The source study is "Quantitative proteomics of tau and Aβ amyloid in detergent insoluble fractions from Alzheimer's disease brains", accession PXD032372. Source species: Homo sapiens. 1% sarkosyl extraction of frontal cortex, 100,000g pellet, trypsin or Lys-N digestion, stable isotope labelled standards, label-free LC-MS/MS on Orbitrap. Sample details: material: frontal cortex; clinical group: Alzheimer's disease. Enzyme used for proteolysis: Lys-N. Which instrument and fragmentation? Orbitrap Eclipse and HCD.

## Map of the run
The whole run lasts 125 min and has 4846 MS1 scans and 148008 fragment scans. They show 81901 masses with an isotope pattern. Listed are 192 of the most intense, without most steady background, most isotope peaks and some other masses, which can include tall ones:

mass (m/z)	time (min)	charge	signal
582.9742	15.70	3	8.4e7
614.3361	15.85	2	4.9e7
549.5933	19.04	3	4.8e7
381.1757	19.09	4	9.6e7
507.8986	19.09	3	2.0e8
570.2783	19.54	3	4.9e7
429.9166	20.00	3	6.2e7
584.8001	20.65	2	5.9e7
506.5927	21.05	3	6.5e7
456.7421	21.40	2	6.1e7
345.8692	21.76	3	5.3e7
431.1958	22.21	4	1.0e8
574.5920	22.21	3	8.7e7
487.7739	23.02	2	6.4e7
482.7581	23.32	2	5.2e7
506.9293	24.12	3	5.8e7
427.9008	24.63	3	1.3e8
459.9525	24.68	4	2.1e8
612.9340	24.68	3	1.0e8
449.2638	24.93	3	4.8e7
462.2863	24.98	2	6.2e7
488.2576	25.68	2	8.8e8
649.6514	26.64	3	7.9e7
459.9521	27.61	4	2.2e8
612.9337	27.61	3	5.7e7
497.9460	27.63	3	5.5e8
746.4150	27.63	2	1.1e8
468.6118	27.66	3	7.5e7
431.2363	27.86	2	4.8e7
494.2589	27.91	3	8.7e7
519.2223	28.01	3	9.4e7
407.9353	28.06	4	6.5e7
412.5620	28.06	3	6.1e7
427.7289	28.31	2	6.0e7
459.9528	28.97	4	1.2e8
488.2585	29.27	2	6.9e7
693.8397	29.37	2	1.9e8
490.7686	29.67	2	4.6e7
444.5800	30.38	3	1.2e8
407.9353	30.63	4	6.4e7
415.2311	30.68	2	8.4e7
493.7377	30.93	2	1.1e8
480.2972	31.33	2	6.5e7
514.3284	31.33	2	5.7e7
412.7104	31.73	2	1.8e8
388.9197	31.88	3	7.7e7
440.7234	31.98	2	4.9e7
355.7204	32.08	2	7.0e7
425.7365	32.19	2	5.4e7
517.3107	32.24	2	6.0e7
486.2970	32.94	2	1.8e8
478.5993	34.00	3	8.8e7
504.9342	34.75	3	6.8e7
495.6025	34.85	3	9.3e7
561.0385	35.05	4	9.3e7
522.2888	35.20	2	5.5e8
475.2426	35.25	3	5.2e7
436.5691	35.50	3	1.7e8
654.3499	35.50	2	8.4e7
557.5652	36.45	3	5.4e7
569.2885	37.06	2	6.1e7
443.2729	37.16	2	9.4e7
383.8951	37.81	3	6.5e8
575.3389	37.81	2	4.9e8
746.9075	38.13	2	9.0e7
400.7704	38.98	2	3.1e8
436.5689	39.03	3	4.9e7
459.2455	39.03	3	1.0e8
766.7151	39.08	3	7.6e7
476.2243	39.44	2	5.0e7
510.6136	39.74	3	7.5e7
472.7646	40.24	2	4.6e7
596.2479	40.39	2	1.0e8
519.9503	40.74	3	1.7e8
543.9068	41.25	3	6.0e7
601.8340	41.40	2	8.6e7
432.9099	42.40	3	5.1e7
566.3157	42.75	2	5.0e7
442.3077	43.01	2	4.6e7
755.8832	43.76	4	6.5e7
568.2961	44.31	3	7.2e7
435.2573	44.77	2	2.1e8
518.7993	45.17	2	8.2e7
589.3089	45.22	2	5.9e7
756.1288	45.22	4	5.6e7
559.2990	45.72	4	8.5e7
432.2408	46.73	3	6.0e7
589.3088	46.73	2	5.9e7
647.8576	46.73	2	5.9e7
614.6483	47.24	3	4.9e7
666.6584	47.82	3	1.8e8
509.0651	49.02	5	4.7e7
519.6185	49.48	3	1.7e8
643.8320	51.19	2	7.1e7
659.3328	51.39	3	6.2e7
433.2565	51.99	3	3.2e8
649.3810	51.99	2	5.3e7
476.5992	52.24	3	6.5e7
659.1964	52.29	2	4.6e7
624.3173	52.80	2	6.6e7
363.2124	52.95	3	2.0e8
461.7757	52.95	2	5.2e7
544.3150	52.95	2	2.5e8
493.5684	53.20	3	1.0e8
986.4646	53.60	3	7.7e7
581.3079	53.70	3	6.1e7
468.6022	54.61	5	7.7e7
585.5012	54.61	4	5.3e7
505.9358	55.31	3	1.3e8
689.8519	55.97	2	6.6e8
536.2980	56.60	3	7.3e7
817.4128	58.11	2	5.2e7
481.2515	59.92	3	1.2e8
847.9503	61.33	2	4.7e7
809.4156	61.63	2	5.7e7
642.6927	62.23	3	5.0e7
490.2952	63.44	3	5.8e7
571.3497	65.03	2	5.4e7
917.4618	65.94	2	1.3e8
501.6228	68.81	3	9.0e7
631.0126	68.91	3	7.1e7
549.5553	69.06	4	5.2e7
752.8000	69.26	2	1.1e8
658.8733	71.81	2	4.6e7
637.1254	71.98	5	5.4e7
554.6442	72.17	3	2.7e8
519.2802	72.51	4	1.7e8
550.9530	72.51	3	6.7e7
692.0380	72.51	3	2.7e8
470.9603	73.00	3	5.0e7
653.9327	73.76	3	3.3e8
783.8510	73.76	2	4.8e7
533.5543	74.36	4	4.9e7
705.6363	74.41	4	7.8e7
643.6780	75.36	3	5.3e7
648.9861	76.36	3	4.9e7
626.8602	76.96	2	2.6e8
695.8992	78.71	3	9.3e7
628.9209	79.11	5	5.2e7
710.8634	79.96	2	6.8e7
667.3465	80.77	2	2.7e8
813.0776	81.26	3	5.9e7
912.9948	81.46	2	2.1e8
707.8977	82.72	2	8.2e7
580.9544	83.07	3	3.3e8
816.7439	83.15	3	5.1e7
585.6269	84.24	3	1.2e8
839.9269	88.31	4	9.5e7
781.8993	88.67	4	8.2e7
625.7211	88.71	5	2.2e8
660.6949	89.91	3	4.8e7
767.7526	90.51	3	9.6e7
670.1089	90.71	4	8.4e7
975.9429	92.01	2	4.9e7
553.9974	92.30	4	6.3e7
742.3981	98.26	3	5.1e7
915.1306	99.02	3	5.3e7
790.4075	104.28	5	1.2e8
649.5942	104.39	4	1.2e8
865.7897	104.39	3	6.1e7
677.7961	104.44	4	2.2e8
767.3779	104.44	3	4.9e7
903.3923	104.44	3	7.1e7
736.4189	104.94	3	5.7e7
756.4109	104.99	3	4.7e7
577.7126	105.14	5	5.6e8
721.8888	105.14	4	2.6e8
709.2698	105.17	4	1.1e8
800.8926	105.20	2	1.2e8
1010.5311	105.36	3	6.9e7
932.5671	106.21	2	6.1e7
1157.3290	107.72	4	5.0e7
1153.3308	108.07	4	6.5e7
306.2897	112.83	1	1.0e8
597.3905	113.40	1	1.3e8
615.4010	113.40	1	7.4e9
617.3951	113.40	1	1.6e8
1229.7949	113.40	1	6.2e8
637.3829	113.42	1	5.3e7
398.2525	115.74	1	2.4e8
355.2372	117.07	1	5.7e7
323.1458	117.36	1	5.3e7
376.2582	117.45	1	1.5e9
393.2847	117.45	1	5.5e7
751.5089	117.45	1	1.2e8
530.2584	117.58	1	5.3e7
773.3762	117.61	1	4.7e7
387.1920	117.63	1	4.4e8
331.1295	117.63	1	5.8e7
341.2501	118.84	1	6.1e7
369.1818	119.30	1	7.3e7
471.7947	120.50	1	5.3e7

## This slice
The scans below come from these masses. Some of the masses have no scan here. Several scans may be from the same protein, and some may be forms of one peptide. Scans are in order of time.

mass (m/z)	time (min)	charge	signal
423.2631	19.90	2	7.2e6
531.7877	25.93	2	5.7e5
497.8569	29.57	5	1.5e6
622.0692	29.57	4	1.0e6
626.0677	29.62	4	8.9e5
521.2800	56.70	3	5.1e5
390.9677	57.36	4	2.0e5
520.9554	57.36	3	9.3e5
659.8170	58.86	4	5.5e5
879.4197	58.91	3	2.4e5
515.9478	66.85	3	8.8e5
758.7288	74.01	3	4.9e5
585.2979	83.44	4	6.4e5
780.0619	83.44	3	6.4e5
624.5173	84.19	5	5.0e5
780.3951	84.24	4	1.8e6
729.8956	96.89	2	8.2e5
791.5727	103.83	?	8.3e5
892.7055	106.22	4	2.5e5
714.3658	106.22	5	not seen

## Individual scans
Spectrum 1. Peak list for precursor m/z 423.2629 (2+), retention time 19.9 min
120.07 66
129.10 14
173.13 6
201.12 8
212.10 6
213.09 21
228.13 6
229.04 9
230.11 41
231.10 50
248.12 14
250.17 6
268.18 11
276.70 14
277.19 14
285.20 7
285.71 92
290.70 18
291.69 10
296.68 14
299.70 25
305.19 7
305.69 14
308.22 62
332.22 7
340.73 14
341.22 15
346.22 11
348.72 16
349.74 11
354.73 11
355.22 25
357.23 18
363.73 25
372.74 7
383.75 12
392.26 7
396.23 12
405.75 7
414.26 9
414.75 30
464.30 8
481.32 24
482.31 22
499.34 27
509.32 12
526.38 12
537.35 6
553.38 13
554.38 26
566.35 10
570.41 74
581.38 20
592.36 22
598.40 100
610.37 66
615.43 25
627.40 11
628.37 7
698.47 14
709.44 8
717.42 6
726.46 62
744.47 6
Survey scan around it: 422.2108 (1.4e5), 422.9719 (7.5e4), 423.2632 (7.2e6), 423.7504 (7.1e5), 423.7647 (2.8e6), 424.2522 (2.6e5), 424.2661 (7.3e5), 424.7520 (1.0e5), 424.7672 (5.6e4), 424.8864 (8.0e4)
ID: KRLTVQT, probability 0.80
Protein: Spectrin beta chain, non-erythrocytic 1 (SPTBN1, Q01082), if the peptide is right
Peak assignments: 120.07 y1 | 173.13 int. TV-CO | 201.12 int. TV | 228.13 int. VQ | 230.11 y2-H2O | 231.10 y2-NH3 | 248.12 y2 | 250.17 b4^2+ | 268.18 b2-NH3 | 285.20 b2 | 290.70 b5-H2O^2+ | 299.70 b5^2+ | 354.73 b6-H2O^2+ | 355.22 b6-NH3^2+ | 363.73 b6^2+ | 414.26 parent-H2O^2+ | 414.75 parent-NH3^2+ | 481.32 b4-H2O | 482.31 b4-NH3 | 499.34 b4 | 570.41 a5 | 581.38 b5-NH3 | 598.40 b5 | 698.47 a6 | 709.44 b6-NH3 | 717.42 y6 | 726.46 b6

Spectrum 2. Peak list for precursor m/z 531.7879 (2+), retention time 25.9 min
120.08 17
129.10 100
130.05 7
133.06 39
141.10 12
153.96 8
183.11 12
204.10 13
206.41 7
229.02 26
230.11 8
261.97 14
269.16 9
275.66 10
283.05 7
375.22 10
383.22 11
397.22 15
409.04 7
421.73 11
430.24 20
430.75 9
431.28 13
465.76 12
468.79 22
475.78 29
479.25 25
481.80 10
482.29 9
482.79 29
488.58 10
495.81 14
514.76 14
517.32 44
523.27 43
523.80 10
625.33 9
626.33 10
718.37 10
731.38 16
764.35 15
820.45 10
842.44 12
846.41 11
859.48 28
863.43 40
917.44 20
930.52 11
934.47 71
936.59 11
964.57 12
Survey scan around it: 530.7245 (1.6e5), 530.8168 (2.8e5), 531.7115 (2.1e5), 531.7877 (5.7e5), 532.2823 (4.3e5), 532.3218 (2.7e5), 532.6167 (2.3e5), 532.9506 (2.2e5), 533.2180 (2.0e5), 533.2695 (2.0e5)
ID: KAQRLFDAN, probability 0.98
Protein: Spectrin beta chain, non-erythrocytic 1 (SPTBN1, Q01082)
Peak assignments: 120.08 immonium F | 133.06 y1 | 183.11 b2-NH3 | 204.10 y2 | 421.73 b7-NH3^2+ | 430.24 b7^2+ | 465.76 b8^2+ | 523.27 parent-NH3^2+ | 842.44 b7-NH3 | 846.41 y7-NH3 | 859.48 b7 | 863.43 y7 | 917.44 y8-NH3 | 930.52 b8 | 934.47 y8

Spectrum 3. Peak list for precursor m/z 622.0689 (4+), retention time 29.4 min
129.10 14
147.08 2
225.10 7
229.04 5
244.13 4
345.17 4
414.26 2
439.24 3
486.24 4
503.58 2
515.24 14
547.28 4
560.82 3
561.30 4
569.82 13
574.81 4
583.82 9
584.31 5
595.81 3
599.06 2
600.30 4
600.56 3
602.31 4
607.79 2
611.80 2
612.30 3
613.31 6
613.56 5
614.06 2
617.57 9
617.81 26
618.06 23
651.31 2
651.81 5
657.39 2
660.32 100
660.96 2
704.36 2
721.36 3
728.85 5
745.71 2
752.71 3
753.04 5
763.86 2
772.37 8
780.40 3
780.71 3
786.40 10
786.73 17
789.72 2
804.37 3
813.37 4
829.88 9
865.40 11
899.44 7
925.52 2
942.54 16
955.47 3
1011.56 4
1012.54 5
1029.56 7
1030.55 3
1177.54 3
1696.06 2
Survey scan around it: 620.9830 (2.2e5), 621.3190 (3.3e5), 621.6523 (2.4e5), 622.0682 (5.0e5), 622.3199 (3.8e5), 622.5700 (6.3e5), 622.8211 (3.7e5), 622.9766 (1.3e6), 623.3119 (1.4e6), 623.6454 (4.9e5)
ID: KTSRALVADSHPESERISMRQS, probability 0.99
Protein: Spectrin beta chain, non-erythrocytic 1 (SPTBN1, Q01082)
Peak assignments: 225.10 int. SH | 414.26 b8^2+ | 439.24 y7^2+ | 486.24 y12^3+ | 515.24 y13^3+ | 547.28 y9^2+ | 574.81 b11-H2O^2+ | 583.82 b11^2+ | 611.80 y10^2+ | 612.30 y10^2+ isotope | 617.57 parent-H2O^4+ | 617.81 parent-NH3^4+ | 618.06 parent-NH3^4+ isotope | 651.31 y11-H2O^2+ | 651.81 y11-NH3^2+ | 660.32 y11^2+ | 721.36 y6 | 728.85 y12^2+ | 752.71 y20^3+ | 753.04 y20^3+ isotope | 763.86 y13-NH3^2+ | 772.37 y13^2+ | 786.40 y21^3+ | 786.73 y21^3+ isotope | 829.88 y14^2+ | 865.40 y15^2+ | 925.52 b9-NH3 | 942.54 b9 | 1011.56 b10-H2O | 1012.54 b10-NH3 | 1029.56 b10

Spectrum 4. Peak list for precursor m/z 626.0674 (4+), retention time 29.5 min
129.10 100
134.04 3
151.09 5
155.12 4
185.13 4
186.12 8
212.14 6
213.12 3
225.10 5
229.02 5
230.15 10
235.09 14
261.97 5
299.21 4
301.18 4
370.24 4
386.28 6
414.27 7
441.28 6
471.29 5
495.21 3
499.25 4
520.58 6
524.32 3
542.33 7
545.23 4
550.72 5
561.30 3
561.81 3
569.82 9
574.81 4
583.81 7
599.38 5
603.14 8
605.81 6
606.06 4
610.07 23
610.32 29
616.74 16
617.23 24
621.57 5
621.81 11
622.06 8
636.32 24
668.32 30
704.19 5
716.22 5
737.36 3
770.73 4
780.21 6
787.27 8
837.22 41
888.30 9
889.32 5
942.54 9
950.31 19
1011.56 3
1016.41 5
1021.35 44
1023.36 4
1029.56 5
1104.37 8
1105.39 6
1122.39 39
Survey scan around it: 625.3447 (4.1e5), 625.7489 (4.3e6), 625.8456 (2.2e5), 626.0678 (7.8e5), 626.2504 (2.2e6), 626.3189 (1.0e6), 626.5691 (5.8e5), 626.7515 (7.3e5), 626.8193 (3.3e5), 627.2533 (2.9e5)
Compared with scan 3, this peptide measures about 15.99 Da heavier. The peaks in common include that scan's b9, b10 and b11^2+. Shifted by that mass, divided by the ion's charge: scan 3's y6 to 737.36, y11^2+ to 668.32, y13^3+ to 520.58.
ID: KTSRALVADSHPESERISM(ox)RQS, probability 0.60
Protein: Spectrin beta chain, non-erythrocytic 1 (SPTBN1, Q01082), if the peptide is right
Peak assignments: 212.14 b2-H2O | 213.12 b2-NH3 | 230.15 b2 | 520.58 y13^3+ | 574.81 b11-H2O^2+ | 583.81 b11^2+ | 610.07 parent-CH4SO^4+ | 610.32 parent-CH4SO^4+ isotope | 621.57 parent-H2O^4+ | 621.81 parent-NH3^4+ | 622.06 parent-NH3^4+ isotope | 636.32 y11-CH4SO^2+ | 668.32 y11^2+ | 737.36 y6 | 942.54 b9 | 1011.56 b10-H2O | 1029.56 b10

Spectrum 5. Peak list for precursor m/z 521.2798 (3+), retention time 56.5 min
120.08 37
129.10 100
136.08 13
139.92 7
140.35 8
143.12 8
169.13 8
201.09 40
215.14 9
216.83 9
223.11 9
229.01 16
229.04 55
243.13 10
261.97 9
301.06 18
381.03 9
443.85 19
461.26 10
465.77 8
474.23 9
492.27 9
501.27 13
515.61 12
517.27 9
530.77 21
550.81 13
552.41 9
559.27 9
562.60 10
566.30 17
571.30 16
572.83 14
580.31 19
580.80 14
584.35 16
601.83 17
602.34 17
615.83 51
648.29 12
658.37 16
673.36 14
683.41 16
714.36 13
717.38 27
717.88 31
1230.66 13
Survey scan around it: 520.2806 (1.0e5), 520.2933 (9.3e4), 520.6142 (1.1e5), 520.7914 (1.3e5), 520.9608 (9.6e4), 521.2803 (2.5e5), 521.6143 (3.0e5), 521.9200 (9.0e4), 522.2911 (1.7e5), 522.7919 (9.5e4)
ID: KLTGM(ox)ERDLVAIEA, probability 0.90
Protein: Spectrin beta chain, non-erythrocytic 1 (SPTBN1, Q01082)
Peak assignments: 201.09 y2-H2O | 474.23 b8^2+ | 515.61 parent-NH3^3+ | 530.77 b9^2+ | 571.30 b10-H2O^2+ | 580.31 b10^2+ | 615.83 b11^2+ | 717.38 y13^2+ | 717.88 y13^2+ isotope | 1230.66 b11

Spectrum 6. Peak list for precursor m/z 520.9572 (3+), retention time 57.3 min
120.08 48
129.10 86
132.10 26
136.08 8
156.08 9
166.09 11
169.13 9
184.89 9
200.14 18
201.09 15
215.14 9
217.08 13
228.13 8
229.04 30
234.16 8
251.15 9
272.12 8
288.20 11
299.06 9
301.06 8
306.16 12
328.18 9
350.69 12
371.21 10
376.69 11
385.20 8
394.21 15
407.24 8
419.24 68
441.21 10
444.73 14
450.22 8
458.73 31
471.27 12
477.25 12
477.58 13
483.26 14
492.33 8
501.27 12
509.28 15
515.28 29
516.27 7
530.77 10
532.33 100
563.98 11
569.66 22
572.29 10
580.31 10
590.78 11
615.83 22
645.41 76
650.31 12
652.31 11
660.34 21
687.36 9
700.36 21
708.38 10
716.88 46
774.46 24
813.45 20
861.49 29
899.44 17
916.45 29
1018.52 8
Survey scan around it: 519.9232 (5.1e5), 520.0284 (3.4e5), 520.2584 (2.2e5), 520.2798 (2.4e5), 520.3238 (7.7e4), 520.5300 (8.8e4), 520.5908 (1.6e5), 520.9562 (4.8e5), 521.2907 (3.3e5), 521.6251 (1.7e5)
ID: KNRETASELLMRL, probability 0.99
Protein: Spectrin beta chain, non-erythrocytic 1 (SPTBN1, Q01082)
Peak assignments: 132.10 y1 | 217.08 int. SE | 288.20 y2 | 306.16 b5-H2O^2+ | 350.69 b6^2+ | 385.20 b7-H2O^2+ | 394.21 b7^2+ | 419.24 y3 | 458.73 b8^2+ | 515.28 b9^2+ | 532.33 y4 | 645.41 y5 | 700.36 b6 | 708.38 y12-NH3^2+ | 716.88 y12^2+ | 774.46 y6 | 861.49 y7 | 916.45 b8

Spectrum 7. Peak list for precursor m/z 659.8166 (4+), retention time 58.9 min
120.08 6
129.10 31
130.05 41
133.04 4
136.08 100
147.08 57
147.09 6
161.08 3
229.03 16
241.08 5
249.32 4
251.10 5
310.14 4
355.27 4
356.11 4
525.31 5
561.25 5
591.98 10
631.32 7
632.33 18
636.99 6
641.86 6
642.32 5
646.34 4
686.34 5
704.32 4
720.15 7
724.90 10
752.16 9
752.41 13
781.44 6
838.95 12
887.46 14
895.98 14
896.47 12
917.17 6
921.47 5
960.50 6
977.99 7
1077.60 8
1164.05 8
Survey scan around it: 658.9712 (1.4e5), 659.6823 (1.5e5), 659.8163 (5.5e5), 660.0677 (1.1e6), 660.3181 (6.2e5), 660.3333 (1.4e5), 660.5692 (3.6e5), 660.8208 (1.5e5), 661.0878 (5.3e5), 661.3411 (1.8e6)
ID: KLLTQHENIKNEIDNYEEDYQ, probability 0.90
Protein: Spectrin beta chain, non-erythrocytic 1 (SPTBN1, Q01082)
Peak assignments: 130.05 y1-NH3 | 136.08 immonium Y | 147.08 y1 | 310.14 y2 | 355.27 b3 | 724.90 b12^2+ | 781.44 b13^2+ | 838.95 b14^2+ | 887.46 b15-NH3^2+ | 895.98 b15^2+ | 1077.60 b9 | 1164.05 b19^2+

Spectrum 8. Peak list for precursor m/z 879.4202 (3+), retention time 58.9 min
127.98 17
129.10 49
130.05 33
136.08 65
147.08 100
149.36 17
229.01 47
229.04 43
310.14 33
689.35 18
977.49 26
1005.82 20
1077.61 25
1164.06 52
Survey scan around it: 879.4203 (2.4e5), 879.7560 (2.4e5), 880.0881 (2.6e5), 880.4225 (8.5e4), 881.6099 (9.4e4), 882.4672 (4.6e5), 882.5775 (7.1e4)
The same neutral mass as scan 7, at another charge and at about the same time. Shared peaks include scan 7's b9, b19^2+, y1 and y2.
ID: KLLTQHENIKNEIDNYEEDYQ, probability 0.60
Protein: Spectrin beta chain, non-erythrocytic 1 (SPTBN1, Q01082), if the peptide is right
Peak assignments: 130.05 y1-NH3 | 136.08 immonium Y | 147.08 y1 | 310.14 y2 | 977.49 b16^2+ | 1077.61 b9 | 1164.06 b19^2+

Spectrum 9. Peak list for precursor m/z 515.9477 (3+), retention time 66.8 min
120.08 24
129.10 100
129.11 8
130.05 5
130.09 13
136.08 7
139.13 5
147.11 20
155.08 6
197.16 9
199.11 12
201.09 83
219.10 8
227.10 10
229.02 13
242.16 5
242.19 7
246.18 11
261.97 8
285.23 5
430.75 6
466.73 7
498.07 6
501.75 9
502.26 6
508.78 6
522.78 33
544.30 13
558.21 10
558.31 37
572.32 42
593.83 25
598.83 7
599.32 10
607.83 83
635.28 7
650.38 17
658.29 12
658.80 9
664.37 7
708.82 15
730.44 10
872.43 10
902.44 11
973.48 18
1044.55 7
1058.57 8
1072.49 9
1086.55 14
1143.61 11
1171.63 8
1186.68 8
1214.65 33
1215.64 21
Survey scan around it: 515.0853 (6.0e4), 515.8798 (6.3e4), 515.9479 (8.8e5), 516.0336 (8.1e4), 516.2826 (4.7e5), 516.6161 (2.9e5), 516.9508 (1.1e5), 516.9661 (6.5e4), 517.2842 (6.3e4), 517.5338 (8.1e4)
Relative to scan 5, the neutral mass is about 16.00 Da lighter. Moved by the same mass, divided by the ion's charge: scan 5's b9^2+ to 522.78, b10^2+ to 572.32, b11 to 1214.65, b11^2+ to 607.83.
ID: KLTGMERDLVAIEA, probability 0.90
Protein: Spectrin beta chain, non-erythrocytic 1 (SPTBN1, Q01082)
Peak assignments: 129.11 immonium R | 201.09 y2-H2O | 219.10 y2 | 242.19 b2 | 522.78 b9^2+ | 572.32 b10^2+ | 598.83 b11-H2O^2+ | 599.32 b11-NH3^2+ | 607.83 b11^2+ | 664.37 b12^2+ | 1044.55 b9 | 1143.61 b10 | 1214.65 b11

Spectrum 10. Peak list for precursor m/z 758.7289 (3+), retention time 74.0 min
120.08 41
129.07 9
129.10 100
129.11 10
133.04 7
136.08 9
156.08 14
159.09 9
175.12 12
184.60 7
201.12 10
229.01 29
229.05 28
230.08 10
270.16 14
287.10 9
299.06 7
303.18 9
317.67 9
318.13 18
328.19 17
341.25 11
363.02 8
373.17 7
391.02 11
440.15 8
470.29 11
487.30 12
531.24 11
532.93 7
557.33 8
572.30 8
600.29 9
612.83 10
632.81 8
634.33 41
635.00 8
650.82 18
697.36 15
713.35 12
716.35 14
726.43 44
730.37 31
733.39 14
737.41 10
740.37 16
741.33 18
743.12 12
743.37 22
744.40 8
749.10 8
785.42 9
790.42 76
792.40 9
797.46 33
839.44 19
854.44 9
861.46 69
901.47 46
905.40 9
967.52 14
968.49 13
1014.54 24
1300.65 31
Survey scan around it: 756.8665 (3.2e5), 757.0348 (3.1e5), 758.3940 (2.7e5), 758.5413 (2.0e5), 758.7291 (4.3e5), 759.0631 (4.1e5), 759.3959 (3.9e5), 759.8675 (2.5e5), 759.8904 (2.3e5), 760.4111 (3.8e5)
ID: KVIESTQDLGNDLAGVM(ox)ALQR, probability 0.99
Protein: Spectrin beta chain, non-erythrocytic 1 (SPTBN1, Q01082)
Peak assignments: 129.11 immonium R | 175.12 y1 | 270.16 b5-H2O^2+ | 287.10 int. GND | 303.18 y2 | 317.67 y5^2+ | 318.13 int. EST | 341.25 b3 | 470.29 b4 | 487.30 y4 | 557.33 b5 | 634.33 y5 | 650.82 b12^2+ | 726.43 y7-CH4SO | 790.42 y7 | 797.46 y8-CH4SO | 861.46 y8 | 901.47 b8 | 1014.54 b9 | 1300.65 b12

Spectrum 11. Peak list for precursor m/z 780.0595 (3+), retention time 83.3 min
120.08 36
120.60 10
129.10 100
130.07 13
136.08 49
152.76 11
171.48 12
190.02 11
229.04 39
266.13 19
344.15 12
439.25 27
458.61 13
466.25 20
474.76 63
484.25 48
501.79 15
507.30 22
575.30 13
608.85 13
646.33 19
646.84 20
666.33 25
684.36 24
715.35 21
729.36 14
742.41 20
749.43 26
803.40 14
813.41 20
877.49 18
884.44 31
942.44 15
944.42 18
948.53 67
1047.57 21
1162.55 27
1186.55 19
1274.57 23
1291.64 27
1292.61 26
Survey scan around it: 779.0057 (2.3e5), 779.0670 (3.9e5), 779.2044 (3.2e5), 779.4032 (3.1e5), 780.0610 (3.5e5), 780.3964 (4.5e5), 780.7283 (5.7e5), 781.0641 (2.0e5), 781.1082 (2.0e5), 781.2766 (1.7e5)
ID: KHQILEQAVEDYAETVHQLS, probability 0.99
Protein: Spectrin beta chain, non-erythrocytic 1 (SPTBN1, Q01082)
Peak assignments: 136.08 immonium Y | 266.13 int. HQ | 439.25 b7^2+ | 466.25 y4-H2O | 474.76 b8^2+ | 484.25 y4 | 507.30 b4 | 646.33 b11^2+ | 646.84 b11^2+ isotope | 684.36 y6 | 749.43 b6 | 813.41 y7 | 877.49 b7 | 884.44 y8 | 948.53 b8 | 1162.55 y10 | 1274.57 y11-NH3

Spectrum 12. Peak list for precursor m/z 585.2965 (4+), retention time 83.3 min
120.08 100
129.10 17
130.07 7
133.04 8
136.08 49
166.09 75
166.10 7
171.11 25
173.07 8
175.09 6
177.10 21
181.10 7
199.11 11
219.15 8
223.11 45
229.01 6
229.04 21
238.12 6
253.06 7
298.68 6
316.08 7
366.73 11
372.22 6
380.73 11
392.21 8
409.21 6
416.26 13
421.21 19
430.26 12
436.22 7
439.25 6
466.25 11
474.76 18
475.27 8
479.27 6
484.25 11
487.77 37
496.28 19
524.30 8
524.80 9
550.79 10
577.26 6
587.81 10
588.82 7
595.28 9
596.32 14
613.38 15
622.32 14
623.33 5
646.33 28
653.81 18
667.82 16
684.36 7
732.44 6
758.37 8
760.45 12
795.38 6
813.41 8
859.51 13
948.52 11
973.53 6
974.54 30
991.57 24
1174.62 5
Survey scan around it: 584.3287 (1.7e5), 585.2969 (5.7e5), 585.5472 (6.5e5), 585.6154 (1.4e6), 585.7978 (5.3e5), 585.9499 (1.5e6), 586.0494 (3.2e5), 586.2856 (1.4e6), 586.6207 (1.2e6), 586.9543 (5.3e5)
Same neutral mass as scan 11, at another charge and at about the same time. Recurring here: that scan's b7^2+, b8, b8^2+, b11^2+, y4, y6 and y7.
ID: KHQILEQAVEDYAETVHQLS, probability 0.90
Protein: Spectrin beta chain, non-erythrocytic 1 (SPTBN1, Q01082)
Peak assignments: 136.08 immonium Y | 439.25 b7^2+ | 466.25 y4-H2O | 474.76 b8^2+ | 484.25 y4 | 524.30 b9^2+ | 524.80 b9^2+ isotope | 588.82 b10^2+ | 646.33 b11^2+ | 684.36 y6 | 795.38 y14^2+ | 813.41 y7 | 948.52 b8

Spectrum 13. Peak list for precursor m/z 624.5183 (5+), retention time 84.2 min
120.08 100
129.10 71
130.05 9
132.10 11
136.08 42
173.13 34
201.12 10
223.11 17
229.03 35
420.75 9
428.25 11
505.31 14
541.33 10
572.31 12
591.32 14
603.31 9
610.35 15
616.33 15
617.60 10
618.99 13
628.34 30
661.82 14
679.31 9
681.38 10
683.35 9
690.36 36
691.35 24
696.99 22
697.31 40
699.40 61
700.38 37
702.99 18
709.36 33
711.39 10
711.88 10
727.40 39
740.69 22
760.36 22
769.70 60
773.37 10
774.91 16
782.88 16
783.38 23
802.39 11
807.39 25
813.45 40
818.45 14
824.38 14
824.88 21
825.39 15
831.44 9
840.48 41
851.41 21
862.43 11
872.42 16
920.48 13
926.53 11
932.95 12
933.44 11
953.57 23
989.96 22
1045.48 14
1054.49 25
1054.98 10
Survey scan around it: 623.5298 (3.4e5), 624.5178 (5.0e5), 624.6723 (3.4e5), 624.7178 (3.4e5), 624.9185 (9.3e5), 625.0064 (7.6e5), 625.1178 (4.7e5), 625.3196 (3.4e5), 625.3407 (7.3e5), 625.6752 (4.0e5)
ID: KDALLSALSIQNYHLEC(cam)NETKSWIRE, probability 0.99
Protein: Spectrin beta chain, non-erythrocytic 1 (SPTBN1, Q01082)
Peak assignments: 130.05 y1-H2O | 136.08 immonium Y | 428.25 b4 | 541.33 b5 | 610.35 b6-H2O | 661.82 y10^2+ | 681.38 b7-H2O | 690.36 y5 | 699.40 b7 | 700.38 b13-H2O^2+ | 702.99 y16^3+ | 740.69 y17^3+ | 769.70 y18^3+ | 782.88 y12^2+ | 783.38 y12^2+ isotope | 807.39 y19^3+ | 818.45 y6 | 851.41 y13^2+ | 932.95 y14^2+ | 989.96 y15^2+ | 1045.48 y16-NH3^2+

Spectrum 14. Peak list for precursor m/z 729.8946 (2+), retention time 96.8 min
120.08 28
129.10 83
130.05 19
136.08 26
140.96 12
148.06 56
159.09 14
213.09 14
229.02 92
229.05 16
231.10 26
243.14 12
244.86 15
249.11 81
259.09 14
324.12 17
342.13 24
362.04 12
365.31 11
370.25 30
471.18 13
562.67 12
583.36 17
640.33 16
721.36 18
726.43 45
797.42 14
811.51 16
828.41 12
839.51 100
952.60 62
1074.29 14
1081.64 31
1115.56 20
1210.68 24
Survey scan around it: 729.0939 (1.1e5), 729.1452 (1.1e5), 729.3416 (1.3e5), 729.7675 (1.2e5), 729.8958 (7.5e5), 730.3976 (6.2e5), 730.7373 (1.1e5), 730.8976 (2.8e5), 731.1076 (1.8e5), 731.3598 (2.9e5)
ID: KQLWGLLIEETE, probability 0.99
Protein: Spectrin beta chain, non-erythrocytic 1 (SPTBN1, Q01082)
Peak assignments: 130.05 y1-H2O | 148.06 y1 | 159.09 immonium W | 231.10 y2-H2O | 243.14 int. IE | 249.11 y2 | 259.09 int. EE | 370.25 b3 | 726.43 b6 | 811.51 a7 | 839.51 b7 | 952.60 b8 | 1081.64 b9 | 1210.68 b10

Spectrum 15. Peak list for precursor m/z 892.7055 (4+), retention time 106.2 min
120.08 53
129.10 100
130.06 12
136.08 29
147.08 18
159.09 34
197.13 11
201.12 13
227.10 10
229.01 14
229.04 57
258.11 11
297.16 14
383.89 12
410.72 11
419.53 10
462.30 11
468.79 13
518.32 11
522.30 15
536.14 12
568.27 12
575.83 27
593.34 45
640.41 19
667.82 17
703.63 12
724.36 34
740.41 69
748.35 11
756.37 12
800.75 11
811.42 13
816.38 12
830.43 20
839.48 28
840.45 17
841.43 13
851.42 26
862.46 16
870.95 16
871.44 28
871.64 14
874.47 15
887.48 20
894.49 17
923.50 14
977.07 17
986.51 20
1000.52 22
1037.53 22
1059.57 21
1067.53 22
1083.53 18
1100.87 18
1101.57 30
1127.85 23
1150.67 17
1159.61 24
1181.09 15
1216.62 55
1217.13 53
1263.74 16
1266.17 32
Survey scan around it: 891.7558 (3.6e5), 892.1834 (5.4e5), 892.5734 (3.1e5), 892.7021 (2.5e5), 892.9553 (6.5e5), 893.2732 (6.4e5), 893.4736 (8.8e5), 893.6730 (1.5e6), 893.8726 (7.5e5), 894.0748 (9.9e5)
ID: KLESEHPDQAQAILSRLAEISDVWEEMKTTL, probability 0.90
Protein: Spectrin beta chain, non-erythrocytic 1 (SPTBN1, Q01082)
Peak assignments: 159.09 immonium W | 462.30 y4 | 568.27 b10^2+ | 593.34 y5 | 667.82 b12^2+ | 724.36 b6 | 811.42 b22^3+ | 851.42 y7 | 1037.53 y27^3+ | 1216.62 b22^2+ | 1217.13 y21^2+ | 1266.17 b23^2+

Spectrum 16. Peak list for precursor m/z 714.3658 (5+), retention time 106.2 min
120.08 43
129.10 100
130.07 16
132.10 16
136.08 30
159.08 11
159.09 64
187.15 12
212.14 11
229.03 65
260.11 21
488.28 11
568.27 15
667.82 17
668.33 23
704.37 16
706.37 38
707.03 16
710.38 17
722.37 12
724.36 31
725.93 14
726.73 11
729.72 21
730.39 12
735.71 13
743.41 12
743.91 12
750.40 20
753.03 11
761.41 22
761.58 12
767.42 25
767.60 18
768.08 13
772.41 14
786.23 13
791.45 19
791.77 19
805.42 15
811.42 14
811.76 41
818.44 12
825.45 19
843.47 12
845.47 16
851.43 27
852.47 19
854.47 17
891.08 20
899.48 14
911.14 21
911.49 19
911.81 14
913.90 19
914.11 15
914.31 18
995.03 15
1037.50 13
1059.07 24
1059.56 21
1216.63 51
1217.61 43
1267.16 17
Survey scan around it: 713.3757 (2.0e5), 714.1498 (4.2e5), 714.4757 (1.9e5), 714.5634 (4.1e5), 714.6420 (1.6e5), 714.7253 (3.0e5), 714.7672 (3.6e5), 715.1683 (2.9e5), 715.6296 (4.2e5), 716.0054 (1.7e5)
Same neutral mass as scan 15, in a different charge state and at about the same time. Shared peaks include that scan's b6, b10^2+, b12^2+, b22^2+, b22^3+ and y7.
ID: KLESEHPDQAQAILSRLAEISDVWEEMKTTL, probability 0.90
Protein: Spectrin beta chain, non-erythrocytic 1 (SPTBN1, Q01082)
Peak assignments: 132.10 y1 | 159.09 immonium W | 568.27 b10^2+ | 667.82 b12^2+ | 668.33 b12^2+ isotope | 704.37 y6-H2O | 706.37 b19^3+ | 722.37 y6 | 724.36 b6 | 811.42 b22^3+ | 811.76 y21^3+ | 851.43 y7 | 1037.50 y8 | 1059.07 b19^2+ | 1216.63 b22^2+

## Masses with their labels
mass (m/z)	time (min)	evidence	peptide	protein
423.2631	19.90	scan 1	KRLTVQT (uncertain)	SPTBN1, if the peptide is right
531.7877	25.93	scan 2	KAQRLFDAN	SPTBN1
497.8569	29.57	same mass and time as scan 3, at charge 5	KTSRALVADSHPESERISMRQS	SPTBN1
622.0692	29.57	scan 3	KTSRALVADSHPESERISMRQS	SPTBN1
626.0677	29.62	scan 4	KTSRALVADSHPESERISM(ox)RQS (uncertain)	SPTBN1, if the peptide is right
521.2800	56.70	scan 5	KLTGM(ox)ERDLVAIEA	SPTBN1
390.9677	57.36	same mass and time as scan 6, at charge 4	KNRETASELLMRL	SPTBN1
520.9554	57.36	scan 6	KNRETASELLMRL	SPTBN1
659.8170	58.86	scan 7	KLLTQHENIKNEIDNYEEDYQ	SPTBN1
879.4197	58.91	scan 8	KLLTQHENIKNEIDNYEEDYQ (uncertain)	SPTBN1, if the peptide is right
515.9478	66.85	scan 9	KLTGMERDLVAIEA	SPTBN1
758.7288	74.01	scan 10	KVIESTQDLGNDLAGVM(ox)ALQR	SPTBN1
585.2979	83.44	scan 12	KHQILEQAVEDYAETVHQLS	SPTBN1
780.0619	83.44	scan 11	KHQILEQAVEDYAETVHQLS	SPTBN1
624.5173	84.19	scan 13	KDALLSALSIQNYHLEC(cam)NETKSWIRE	SPTBN1
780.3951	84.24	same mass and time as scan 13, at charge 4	KDALLSALSIQNYHLEC(cam)NETKSWIRE	SPTBN1
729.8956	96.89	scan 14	KQLWGLLIEETE	SPTBN1
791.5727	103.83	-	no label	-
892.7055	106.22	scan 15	KLESEHPDQAQAILSRLAEISDVWEEMKTTL	SPTBN1
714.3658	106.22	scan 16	KLESEHPDQAQAILSRLAEISDVWEEMKTTL	SPTBN1

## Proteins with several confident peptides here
- Scans 2, 3, 5, 6, 7, 9, 10, 11, 12, 13, 14, 15 and 16: 10 peptides of Spectrin beta chain, non-erythrocytic 1 (SPTBN1, Q01082). These scans cover residues 948-973, 976-1010, 1021-1051, 1099-1119, 1259-1271, 1372-1380, 1571-1582 and 1633-1674 of its 2364 residues. Scans 1, 4 and 8 may belong here too.